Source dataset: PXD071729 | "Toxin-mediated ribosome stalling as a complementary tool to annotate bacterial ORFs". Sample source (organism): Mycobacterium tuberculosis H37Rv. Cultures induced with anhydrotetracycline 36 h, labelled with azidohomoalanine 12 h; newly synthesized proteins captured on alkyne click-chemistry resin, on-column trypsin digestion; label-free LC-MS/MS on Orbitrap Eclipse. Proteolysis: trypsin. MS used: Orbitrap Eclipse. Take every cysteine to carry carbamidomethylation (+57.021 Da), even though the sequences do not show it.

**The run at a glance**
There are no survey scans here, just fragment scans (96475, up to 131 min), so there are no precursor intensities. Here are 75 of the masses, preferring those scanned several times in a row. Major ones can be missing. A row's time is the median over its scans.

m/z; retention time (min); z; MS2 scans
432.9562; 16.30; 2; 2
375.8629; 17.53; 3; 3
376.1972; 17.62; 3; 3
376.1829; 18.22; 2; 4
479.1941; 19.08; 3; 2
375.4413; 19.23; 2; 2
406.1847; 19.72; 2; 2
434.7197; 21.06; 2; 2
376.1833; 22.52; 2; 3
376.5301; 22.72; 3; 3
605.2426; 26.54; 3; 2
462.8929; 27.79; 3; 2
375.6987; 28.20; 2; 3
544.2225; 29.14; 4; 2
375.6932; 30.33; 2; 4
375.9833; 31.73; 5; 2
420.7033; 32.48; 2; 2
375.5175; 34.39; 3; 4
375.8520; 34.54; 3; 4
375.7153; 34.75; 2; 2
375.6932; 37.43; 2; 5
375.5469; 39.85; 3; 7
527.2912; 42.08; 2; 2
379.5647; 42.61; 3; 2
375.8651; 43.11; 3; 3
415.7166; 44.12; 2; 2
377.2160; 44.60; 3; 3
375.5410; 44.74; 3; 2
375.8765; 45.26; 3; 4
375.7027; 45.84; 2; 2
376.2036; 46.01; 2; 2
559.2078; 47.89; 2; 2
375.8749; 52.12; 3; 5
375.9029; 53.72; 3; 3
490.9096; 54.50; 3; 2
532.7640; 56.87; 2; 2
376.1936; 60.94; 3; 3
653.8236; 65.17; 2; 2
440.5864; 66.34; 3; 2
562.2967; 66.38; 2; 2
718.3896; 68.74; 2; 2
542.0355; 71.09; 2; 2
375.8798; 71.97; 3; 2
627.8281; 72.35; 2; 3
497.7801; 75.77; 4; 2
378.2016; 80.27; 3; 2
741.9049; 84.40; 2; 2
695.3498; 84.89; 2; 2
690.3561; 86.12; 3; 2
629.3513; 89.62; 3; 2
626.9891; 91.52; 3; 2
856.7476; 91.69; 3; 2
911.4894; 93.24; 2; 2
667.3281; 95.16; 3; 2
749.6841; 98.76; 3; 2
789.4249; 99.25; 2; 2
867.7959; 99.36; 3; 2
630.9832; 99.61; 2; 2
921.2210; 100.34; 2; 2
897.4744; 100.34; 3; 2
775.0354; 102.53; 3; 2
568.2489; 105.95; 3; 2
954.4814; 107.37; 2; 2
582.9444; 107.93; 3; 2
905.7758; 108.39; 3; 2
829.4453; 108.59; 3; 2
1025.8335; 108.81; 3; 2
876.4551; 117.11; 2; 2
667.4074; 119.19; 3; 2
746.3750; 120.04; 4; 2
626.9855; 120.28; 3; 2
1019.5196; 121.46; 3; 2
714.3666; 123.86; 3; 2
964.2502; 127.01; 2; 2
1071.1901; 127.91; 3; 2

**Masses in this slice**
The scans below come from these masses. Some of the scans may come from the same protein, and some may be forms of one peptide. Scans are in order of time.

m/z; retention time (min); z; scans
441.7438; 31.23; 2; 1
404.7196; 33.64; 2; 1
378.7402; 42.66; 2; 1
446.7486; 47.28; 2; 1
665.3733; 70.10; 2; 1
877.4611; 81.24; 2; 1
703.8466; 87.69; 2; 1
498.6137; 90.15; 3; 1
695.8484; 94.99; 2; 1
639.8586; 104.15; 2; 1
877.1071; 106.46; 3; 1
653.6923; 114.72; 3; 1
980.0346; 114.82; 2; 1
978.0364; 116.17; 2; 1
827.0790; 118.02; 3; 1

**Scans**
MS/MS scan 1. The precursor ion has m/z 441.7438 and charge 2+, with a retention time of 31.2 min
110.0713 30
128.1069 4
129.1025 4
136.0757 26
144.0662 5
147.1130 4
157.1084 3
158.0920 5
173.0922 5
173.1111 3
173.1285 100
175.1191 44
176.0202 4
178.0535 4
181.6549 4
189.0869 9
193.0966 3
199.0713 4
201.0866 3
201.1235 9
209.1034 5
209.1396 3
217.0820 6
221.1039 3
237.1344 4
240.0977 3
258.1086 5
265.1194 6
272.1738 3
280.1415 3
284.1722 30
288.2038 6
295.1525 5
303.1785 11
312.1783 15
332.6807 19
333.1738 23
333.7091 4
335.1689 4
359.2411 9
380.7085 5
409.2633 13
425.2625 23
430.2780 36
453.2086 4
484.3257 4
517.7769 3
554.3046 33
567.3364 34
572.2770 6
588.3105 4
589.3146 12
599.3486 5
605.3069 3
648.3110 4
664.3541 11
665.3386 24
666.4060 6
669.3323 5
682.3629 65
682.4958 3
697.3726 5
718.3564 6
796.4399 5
Peptide: DTVHAALR (0.95)
Source protein: Antitoxin VapB21 (vapB21, P9WJ43)
Labelled peaks: [(110.07, "imm. H"), (157.11, "y1-H2O"), (158.09, "y1-NH3"), (175.12, "y1"), (189.09, "a2"), (199.07, "b2-H2O"), (217.08, "b2"), (280.14, "internal HAA"), (284.17, "y5²⁺"), (288.20, "y2"), (333.71, "y6²⁺"), (359.24, "y3"), (430.28, "y4"), (453.21, "b4"), (567.34, "y5"), (666.41, "y6")]

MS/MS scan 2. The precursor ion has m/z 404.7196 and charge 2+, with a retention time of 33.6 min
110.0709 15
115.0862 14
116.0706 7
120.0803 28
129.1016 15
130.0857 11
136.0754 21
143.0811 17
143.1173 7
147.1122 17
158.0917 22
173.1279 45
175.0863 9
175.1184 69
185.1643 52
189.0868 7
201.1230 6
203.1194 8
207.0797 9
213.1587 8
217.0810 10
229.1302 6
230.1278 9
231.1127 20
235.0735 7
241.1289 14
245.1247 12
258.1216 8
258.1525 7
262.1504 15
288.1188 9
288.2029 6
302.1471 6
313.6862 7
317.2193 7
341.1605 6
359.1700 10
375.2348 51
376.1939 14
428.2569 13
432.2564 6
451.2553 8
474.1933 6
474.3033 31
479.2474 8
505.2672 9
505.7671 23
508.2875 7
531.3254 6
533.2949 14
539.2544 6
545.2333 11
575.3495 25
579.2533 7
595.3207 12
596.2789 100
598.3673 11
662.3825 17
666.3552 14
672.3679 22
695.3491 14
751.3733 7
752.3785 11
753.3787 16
Peptide: LVGYGGSR (0.99)
Source protein: Medium/long-chain-fatty-acid--[acyl-carrier-protein] ligase FadD10 (fadD10, P9WQ55)
Labelled peaks: [(136.08, "imm. Y"), (158.09, "y1-NH3"), (175.12, "y1"), (185.16, "a2"), (213.16, "b2"), (245.12, "y2-NH3"), (262.15, "y2"), (302.15, "y3-NH3"), (359.17, "y4-NH3"), (376.19, "y4"), (539.25, "y5"), (579.25, "y6-NH3"), (596.28, "y6"), (695.35, "y7")]
Looks chimeric with: M(+15.99)STVLSR (2+, m/z 405.21): b2 235.07, y3 375.23, y4 474.30, y5 575.35, y6 662.38

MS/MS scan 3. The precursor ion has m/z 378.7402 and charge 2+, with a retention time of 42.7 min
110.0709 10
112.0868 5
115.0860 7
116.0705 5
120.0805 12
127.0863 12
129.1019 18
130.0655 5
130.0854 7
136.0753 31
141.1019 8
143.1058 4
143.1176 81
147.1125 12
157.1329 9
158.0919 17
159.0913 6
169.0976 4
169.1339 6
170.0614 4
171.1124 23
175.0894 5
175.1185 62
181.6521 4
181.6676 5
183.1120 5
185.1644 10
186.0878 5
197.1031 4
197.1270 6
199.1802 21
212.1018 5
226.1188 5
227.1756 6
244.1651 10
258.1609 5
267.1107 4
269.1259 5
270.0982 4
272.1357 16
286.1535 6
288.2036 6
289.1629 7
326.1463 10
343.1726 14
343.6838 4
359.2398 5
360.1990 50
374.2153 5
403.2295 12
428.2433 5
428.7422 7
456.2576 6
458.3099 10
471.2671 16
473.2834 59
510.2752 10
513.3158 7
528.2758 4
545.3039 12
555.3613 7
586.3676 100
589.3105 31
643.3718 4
Peptide: AVLLANR (0.95)
Source protein: Medium/long-chain-fatty-acid--[acyl-carrier-protein] ligase FadD10 (fadD10, P9WQ55)
Labelled peaks: [(112.09, "imm. R-NH3"), (143.12, "a2"), (158.09, "y1-NH3"), (171.11, "b2"), (175.12, "y1"), (186.09, "internal AN"), (199.18, "internal LL-CO"), (227.18, "internal LL"), (272.14, "y2-NH3"), (289.16, "y2"), (343.17, "y3-NH3"), (360.20, "y3"), (456.26, "y4-NH3"), (473.28, "y4"), (586.37, "y5")]

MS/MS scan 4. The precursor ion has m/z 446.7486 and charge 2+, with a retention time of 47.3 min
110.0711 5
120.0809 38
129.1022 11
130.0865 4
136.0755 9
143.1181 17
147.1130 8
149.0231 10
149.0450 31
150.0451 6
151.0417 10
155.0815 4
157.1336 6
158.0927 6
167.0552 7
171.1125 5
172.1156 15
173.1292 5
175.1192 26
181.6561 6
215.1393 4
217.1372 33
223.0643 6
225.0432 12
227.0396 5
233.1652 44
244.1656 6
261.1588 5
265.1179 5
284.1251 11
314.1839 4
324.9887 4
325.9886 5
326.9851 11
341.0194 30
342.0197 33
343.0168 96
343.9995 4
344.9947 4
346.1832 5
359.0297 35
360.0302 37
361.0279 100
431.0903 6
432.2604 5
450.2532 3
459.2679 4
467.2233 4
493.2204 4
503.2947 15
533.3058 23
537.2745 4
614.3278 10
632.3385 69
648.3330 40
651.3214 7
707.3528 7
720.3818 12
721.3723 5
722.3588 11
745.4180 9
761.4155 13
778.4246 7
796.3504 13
Peptide: FIEATGVR (0.99)
Source protein: Medium/long-chain-fatty-acid--[acyl-carrier-protein] ligase FadD10 (fadD10, P9WQ55)
Labelled peaks: [(120.08, "imm. F"), (158.09, "y1-NH3"), (175.12, "y1"), (233.17, "a2"), (261.16, "b2"), (314.18, "y3-NH3"), (432.26, "y4"), (503.29, "y5"), (614.33, "y6-H2O"), (632.34, "y6"), (745.42, "y7")]

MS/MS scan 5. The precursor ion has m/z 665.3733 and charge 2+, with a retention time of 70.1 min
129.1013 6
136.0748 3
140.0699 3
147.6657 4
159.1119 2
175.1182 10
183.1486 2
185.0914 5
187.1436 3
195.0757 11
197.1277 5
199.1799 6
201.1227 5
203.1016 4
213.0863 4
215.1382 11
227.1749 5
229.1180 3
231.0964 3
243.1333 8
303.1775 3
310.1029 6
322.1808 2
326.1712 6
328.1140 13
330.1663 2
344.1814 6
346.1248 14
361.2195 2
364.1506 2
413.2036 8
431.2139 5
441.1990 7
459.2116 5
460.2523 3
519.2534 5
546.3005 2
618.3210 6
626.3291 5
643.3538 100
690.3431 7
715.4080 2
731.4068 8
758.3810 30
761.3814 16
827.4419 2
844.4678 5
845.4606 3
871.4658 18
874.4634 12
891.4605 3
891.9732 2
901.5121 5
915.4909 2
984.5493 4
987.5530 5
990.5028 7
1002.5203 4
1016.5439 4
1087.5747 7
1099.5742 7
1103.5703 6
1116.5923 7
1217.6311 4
Peptide: LLTSAEQDAIIR (0.90)
Source protein: DNA 3'-5' helicase (Rv3202c, O53348)
Labelled peaks: [(175.12, "y1"), (199.18, "a2"), (227.17, "b2"), (715.41, "y6"), (915.49, "y8"), (1002.52, "y9"), (1103.57, "y10")]
Looks chimeric with: ETDLLDPANSVR (2+, m/z 665.34): b2 231.10, b3 346.12, y3 361.22, b4 459.21, y5 546.30, y6 643.35, y7 758.38, y8 871.47, y9 984.55, y10 1099.57

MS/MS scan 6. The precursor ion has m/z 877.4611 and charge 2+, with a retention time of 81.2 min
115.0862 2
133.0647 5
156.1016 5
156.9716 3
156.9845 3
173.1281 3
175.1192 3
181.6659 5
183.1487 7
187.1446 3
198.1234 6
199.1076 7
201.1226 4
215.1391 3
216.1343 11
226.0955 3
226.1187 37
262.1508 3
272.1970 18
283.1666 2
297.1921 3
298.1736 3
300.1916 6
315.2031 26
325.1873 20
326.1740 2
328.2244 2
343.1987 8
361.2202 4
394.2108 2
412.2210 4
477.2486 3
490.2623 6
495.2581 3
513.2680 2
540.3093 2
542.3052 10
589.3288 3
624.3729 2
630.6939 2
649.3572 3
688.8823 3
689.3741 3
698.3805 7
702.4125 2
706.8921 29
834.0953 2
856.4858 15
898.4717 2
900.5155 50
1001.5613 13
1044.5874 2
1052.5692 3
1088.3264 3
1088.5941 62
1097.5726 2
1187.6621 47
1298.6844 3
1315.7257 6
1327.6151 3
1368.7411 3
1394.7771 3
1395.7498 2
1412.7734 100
Peptide: TLLVDDAQQLDPQAAR (0.90)
Source protein: DNA 3'-5' helicase (Rv3202c, O53348)
Labelled peaks: [(175.12, "y1"), (187.14, "a2"), (215.14, "b2"), (328.22, "b3"), (542.31, "y5"), (898.47, "y8"), (1097.57, "b10"), (1327.62, "y12")]

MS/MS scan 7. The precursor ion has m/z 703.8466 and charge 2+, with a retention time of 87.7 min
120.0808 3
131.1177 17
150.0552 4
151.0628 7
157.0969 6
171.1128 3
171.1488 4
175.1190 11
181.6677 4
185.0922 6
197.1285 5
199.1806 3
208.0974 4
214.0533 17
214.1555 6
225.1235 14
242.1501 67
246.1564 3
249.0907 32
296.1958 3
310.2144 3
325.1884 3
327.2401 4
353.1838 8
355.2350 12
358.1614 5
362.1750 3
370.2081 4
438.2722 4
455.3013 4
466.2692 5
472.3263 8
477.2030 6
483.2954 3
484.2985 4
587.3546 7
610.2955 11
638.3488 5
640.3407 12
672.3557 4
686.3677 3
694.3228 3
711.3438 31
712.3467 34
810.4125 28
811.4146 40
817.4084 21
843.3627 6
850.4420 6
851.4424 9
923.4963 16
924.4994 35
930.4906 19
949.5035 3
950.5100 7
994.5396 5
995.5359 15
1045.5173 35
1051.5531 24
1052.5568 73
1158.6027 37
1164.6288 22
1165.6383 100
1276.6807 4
Peptide: TM(+15.99)IDIDDDLLAR (0.99)
Source protein: Antitoxin VapB21 (vapB21, P9WJ43)
Labelled peaks: [(175.12, "y1"), (185.09, "b2-CH4SO"), (246.16, "y2"), (249.09, "b2"), (362.18, "b3"), (455.30, "y4-NH3"), (472.33, "y4"), (477.20, "b4"), (587.35, "y5"), (817.41, "y7"), (930.49, "y8"), (1045.52, "y9"), (1158.60, "y10")]
Looks chimeric with: LQLGALVTGNTYR (2+, m/z 703.39): b2 242.15, b3 355.24, b5 483.30, y5 610.30, y6 711.34, y7 810.41, y8 923.50, y9 994.54, y10 1051.55

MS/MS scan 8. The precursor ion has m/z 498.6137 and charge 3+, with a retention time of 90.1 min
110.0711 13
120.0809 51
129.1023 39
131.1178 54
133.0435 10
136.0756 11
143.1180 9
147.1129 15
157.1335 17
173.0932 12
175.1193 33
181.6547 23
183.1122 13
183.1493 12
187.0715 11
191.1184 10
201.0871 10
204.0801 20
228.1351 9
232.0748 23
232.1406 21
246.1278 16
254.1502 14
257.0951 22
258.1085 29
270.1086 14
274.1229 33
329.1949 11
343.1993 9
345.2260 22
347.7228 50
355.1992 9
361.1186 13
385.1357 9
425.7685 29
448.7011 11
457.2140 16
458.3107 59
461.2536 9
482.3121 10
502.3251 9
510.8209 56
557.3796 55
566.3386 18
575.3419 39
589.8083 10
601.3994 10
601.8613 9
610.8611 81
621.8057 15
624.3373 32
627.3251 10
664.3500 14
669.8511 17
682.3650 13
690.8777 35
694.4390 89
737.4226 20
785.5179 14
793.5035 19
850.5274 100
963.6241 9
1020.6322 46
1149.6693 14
Peptide: LCAEGLGVHVLLGR (0.99)
Source protein: Ribonuclease 3 (rnc, P9WH03)
Labelled peaks: [(110.07, "imm. H"), (133.04, "imm. C(cam)"), (173.09, "internal AE-CO"), (175.12, "y1"), (187.07, "internal EG"), (201.09, "internal AE"), (204.08, "internal CA-CO"), (228.14, "internal GLG"), (232.07, "internal CA"), (232.14, "y2"), (246.13, "a2"), (258.11, "internal AEG"), (274.12, "b2"), (345.23, "y3"), (347.72, "y6²⁺"), (361.12, "internal CAE"), (425.77, "y8²⁺"), (458.31, "y4"), (482.31, "y9²⁺"), (510.82, "y10²⁺"), (557.38, "y5"), (566.34, "y11-H2O²⁺"), (575.34, "y11²⁺"), (601.86, "y12-H2O²⁺"), (610.86, "y12²⁺"), (682.37, "y13-NH3²⁺"), (690.88, "y13²⁺"), (694.44, "y6"), (793.50, "y7"), (850.53, "y8"), (1020.63, "y10"), (1149.67, "y11")]

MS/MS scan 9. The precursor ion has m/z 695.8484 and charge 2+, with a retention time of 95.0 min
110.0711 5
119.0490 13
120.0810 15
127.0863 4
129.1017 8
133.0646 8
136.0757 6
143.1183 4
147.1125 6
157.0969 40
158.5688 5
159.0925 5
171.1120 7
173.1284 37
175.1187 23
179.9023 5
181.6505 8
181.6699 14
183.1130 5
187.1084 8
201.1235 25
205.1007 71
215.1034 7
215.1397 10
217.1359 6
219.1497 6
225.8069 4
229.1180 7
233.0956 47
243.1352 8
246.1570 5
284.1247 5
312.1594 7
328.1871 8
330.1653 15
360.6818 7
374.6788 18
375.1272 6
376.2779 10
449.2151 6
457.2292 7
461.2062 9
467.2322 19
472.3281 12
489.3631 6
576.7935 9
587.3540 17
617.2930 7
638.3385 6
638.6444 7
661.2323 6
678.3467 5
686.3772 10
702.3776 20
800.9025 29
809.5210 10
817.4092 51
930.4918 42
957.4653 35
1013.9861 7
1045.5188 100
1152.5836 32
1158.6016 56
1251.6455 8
Against scan 7, the neutral mass is about 16.00 Da lighter. Shared peaks include that scan's y1, y2, y4, y5, y7, y8, y9 and y10. Shifted by that mass: scan 7's b2 to 233.10, b4 to 461.21.
Peptide: TMIDIDDDLLAR (0.99)
Source protein: Antitoxin VapB21 (vapB21, P9WJ43)
Labelled peaks: [(175.12, "y1"), (201.12, "internal ID-CO"), (205.10, "a2"), (229.12, "internal ID"), (233.10, "b2"), (246.16, "y2"), (457.23, "y8-NH3²⁺"), (461.21, "b4"), (472.33, "y4"), (587.35, "y5"), (702.38, "y6"), (817.41, "y7"), (930.49, "y8"), (1045.52, "y9"), (1158.60, "y10")]

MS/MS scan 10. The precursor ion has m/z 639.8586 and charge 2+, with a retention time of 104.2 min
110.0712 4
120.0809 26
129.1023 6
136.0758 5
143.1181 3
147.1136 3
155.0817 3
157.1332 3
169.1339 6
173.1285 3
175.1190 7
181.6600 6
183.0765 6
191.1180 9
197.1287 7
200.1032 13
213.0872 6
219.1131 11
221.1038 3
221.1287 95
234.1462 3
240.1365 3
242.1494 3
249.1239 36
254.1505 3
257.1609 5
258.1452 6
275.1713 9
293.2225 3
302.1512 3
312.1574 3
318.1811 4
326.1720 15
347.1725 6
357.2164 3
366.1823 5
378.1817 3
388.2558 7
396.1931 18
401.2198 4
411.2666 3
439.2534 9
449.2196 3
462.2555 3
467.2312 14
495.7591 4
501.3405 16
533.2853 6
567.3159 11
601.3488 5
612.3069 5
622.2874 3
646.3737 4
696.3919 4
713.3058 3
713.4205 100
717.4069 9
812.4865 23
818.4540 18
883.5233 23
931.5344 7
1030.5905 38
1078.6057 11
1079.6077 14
Peptide: TFFAVPDILQK (0.99)
Source protein: Medium/long-chain-fatty-acid--[acyl-carrier-protein] ligase FadD10 (fadD10, P9WQ55)
Labelled peaks: [(120.08, "imm. F"), (129.10, "y1-H2O"), (147.11, "y1"), (169.13, "internal VP-CO"), (191.12, "internal FA-CO"), (197.13, "internal VP"), (213.09, "internal PD"), (219.11, "internal FA"), (221.13, "a2"), (242.15, "internal LQ"), (249.12, "b2"), (257.16, "y2-H2O"), (258.15, "y2-NH3"), (275.17, "y2"), (312.16, "internal VPD"), (318.18, "internal FAV"), (326.17, "internal PDI"), (357.22, "y6²⁺"), (366.18, "internal FFA"), (378.18, "b3-H2O"), (388.26, "y3"), (396.19, "b3"), (439.25, "internal PDIL"), (449.22, "b4-H2O"), (467.23, "b4"), (501.34, "y4"), (567.32, "internal PDILQ"), (696.39, "y6-NH3"), (713.42, "y6"), (812.49, "y7"), (883.52, "y8"), (1030.59, "y9")]

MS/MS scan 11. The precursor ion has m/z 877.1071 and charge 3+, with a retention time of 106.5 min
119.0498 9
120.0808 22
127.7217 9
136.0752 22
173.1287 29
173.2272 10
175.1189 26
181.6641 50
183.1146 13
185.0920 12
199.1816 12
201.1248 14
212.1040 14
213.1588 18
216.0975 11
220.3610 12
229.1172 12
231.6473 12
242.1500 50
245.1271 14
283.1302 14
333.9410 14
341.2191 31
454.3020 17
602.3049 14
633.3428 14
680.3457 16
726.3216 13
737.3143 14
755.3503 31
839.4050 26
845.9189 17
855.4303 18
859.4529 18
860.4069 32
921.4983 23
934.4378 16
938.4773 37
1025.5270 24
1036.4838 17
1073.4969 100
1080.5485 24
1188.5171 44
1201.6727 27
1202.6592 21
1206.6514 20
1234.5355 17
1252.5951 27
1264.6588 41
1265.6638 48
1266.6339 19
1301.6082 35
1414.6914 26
Peptide: no peptide assigned
Seems to contain ions of: LQVLLDPDEWEELR (2+, m/z 877.95): y1 175.12, b2 242.15, b3 341.22, b4 454.30, y8 1073.50, y9 1188.52, y10 1301.61, y11 1414.69

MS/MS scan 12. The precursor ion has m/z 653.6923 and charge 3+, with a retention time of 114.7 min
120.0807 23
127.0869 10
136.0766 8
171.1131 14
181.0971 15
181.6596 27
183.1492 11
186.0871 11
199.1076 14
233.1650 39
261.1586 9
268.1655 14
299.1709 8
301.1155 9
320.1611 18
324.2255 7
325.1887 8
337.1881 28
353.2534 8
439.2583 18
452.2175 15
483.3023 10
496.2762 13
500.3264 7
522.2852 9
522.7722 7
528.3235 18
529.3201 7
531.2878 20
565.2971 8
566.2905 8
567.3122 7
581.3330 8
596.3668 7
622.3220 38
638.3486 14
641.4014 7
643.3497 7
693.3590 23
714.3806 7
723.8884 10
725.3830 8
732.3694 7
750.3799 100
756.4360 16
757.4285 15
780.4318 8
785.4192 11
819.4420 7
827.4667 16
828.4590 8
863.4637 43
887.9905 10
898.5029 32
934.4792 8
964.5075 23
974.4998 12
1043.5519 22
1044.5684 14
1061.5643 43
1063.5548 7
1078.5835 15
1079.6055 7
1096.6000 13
Peptide: LFGPLLDAAPTLGAGLDW(+3.99)K (0.90)
Source protein: Ribonuclease 3 (rnc, P9WH03)
Labelled peaks: [(120.08, "imm. F"), (171.11, "internal LG"), (181.10, "internal PT-H2O"), (186.09, "internal GAG"), (199.11, "internal PT"), (233.17, "a2"), (261.16, "b2"), (268.17, "internal GPL"), (299.17, "internal LGAG"), (320.16, "y2-NH3"), (337.19, "y2"), (439.26, "internal PLLD"), (452.22, "y3"), (500.33, "a5"), (522.29, "y10-H2O²⁺"), (522.77, "y10-NH3²⁺"), (528.32, "b5"), (531.29, "y10²⁺"), (565.30, "y4"), (581.33, "internal PLLDAA"), (622.32, "y5"), (641.40, "b6"), (693.36, "y6"), (732.37, "y7-H2O"), (750.38, "y7"), (756.44, "b7"), (827.47, "b8"), (863.46, "y8"), (898.50, "b9"), (964.51, "y9"), (1043.55, "y10-H2O"), (1061.56, "y10"), (1078.58, "b11-H2O"), (1096.60, "b11")]

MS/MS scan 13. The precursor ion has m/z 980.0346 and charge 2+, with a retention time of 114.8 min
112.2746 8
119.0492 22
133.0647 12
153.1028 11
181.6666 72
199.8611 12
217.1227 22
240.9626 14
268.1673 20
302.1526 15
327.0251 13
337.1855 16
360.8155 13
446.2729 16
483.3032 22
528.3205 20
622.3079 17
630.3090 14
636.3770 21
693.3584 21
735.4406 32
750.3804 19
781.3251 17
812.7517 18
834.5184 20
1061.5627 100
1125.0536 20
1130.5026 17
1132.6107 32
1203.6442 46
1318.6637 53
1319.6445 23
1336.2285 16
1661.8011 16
The same neutral mass as scan 12, at another charge and at about the same time. The peaks in common include scan 12's b5, y2, y6, y7 and y10.
Peptide: LFGPLLDAAPTLGAGLDW(+3.99)K (0.90)
Source protein: Ribonuclease 3 (rnc, P9WH03)
Labelled peaks: [(268.17, "internal GPL"), (302.15, "internal FGP"), (337.19, "y2"), (528.32, "b5"), (693.36, "y6"), (750.38, "y7"), (1061.56, "y10"), (1132.61, "y11"), (1203.64, "y12"), (1318.66, "y13")]

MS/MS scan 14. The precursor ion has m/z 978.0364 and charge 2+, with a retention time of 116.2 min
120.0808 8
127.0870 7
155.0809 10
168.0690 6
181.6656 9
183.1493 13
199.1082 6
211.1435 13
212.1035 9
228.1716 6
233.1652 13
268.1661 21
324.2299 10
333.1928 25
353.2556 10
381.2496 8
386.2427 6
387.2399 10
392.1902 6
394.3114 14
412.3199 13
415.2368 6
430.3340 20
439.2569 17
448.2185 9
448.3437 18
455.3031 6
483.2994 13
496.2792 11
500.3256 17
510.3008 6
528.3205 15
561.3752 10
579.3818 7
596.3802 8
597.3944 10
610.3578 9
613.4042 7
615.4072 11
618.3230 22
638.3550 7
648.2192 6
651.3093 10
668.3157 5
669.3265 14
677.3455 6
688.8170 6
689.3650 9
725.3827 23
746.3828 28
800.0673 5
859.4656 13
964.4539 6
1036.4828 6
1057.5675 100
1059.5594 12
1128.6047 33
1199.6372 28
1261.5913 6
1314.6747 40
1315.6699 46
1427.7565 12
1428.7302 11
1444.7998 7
Compared with scan 13, this peptide measures about 4.00 Da lighter. Shared peaks include scan 13's b5. Moved by the same mass: that scan's y2 to 333.19, y6 to 689.37, y7 to 746.38, y10 to 1057.57, y11 to 1128.60.
Peptide: LFGPLLDAAPTLGAGLDWK (0.99)
Source protein: Ribonuclease 3 (rnc, P9WH03)
Labelled peaks: [(120.08, "imm. F"), (127.09, "internal GP-CO"), (155.08, "internal GP"), (183.15, "internal PL-CO"), (199.11, "internal PT"), (211.14, "internal PL"), (233.17, "a2"), (268.17, "internal GPL"), (324.23, "internal PLL"), (333.19, "y2"), (381.25, "internal GPLL"), (387.24, "a4"), (415.24, "b4"), (439.26, "internal PLLD"), (448.22, "y3"), (500.33, "a5"), (510.30, "b5-H2O"), (528.32, "b5"), (618.32, "y5"), (689.37, "y6"), (746.38, "y7"), (859.47, "y8"), (1057.57, "y10"), (1128.60, "y11"), (1199.64, "y12"), (1314.67, "y13"), (1315.67, "y13 13C"), (1427.76, "y14")]

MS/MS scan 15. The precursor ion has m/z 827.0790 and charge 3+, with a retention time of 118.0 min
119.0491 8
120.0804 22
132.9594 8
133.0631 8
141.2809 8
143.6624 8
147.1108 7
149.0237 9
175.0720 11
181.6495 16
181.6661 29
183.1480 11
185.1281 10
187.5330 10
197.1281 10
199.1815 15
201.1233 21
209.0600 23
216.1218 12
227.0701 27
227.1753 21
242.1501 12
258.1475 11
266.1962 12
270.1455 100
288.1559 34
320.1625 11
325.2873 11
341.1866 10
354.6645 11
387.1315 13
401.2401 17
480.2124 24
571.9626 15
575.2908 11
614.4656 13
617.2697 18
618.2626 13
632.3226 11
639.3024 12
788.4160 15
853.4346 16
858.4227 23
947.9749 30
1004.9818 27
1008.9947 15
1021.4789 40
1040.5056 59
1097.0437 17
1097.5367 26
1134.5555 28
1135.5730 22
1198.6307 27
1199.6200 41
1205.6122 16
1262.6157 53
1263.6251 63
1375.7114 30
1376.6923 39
Peptide: SSILADGMESLLGAIYLQHGM(+15.99)EK (0.99)
Source protein: Ribonuclease 3 (rnc, P9WH03)
Labelled peaks: [(147.11, "y1"), (175.07, "b2"), (242.15, "internal LGA"), (258.15, "y2-H2O"), (270.15, "b3-H2O"), (288.16, "b3"), (401.24, "b4"), (480.21, "y4"), (617.27, "y5"), (788.42, "y14²⁺"), (858.42, "y7"), (1021.48, "y8"), (1134.56, "y9"), (1198.63, "y11-CH4SO"), (1199.62, "b12-H2O"), (1205.61, "y10"), (1262.62, "y11"), (1263.63, "y11 13C"), (1375.71, "y12")]

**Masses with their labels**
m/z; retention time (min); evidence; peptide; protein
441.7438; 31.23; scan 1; DTVHAALR; vapB21
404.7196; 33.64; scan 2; LVGYGGSR; fadD10
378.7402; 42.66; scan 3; AVLLANR; fadD10
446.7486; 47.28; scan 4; FIEATGVR; fadD10
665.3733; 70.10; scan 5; LLTSAEQDAIIR; DNA 3'-5' helicase (O53348)
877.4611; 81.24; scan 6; TLLVDDAQQLDPQAAR; DNA 3'-5' helicase (O53348)
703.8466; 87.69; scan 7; TM(+15.99)IDIDDDLLAR; vapB21
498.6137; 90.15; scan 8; LCAEGLGVHVLLGR; rnc
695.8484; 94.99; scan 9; TMIDIDDDLLAR; vapB21
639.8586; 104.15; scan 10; TFFAVPDILQK; fadD10
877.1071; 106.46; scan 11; unknown; -
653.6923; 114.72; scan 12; LFGPLLDAAPTLGAGLDW(+3.99)K; rnc
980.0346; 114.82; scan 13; LFGPLLDAAPTLGAGLDW(+3.99)K; rnc
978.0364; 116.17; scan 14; LFGPLLDAAPTLGAGLDWK; rnc
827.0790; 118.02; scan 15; SSILADGMESLLGAIYLQHGM(+15.99)EK; rnc

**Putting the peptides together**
- Scans 1, 7 and 9: 2 peptides of Antitoxin VapB21 (vapB21, P9WJ43). These scans cover residues 17-28 and 40-47 of its 88 residues.
- Scans 2, 3, 4 and 10: 4 peptides of Medium/long-chain-fatty-acid--[acyl-carrier-protein] ligase FadD10 (fadD10, P9WQ55). These scans cover residues 186-203, 290-297 and 305-312 of its 540 residues.
- Scans 5 and 6: 2 peptides of DNA 3'-5' helicase (Rv3202c, O53348). These scans cover residues 116-127 and 251-266 of its 1055 residues.
- Scans 8, 12, 13, 14 and 15: 3 peptides of Ribonuclease 3 (rnc, P9WH03). These scans cover residues 91-104, 115-137 and 145-163 of its 240 residues.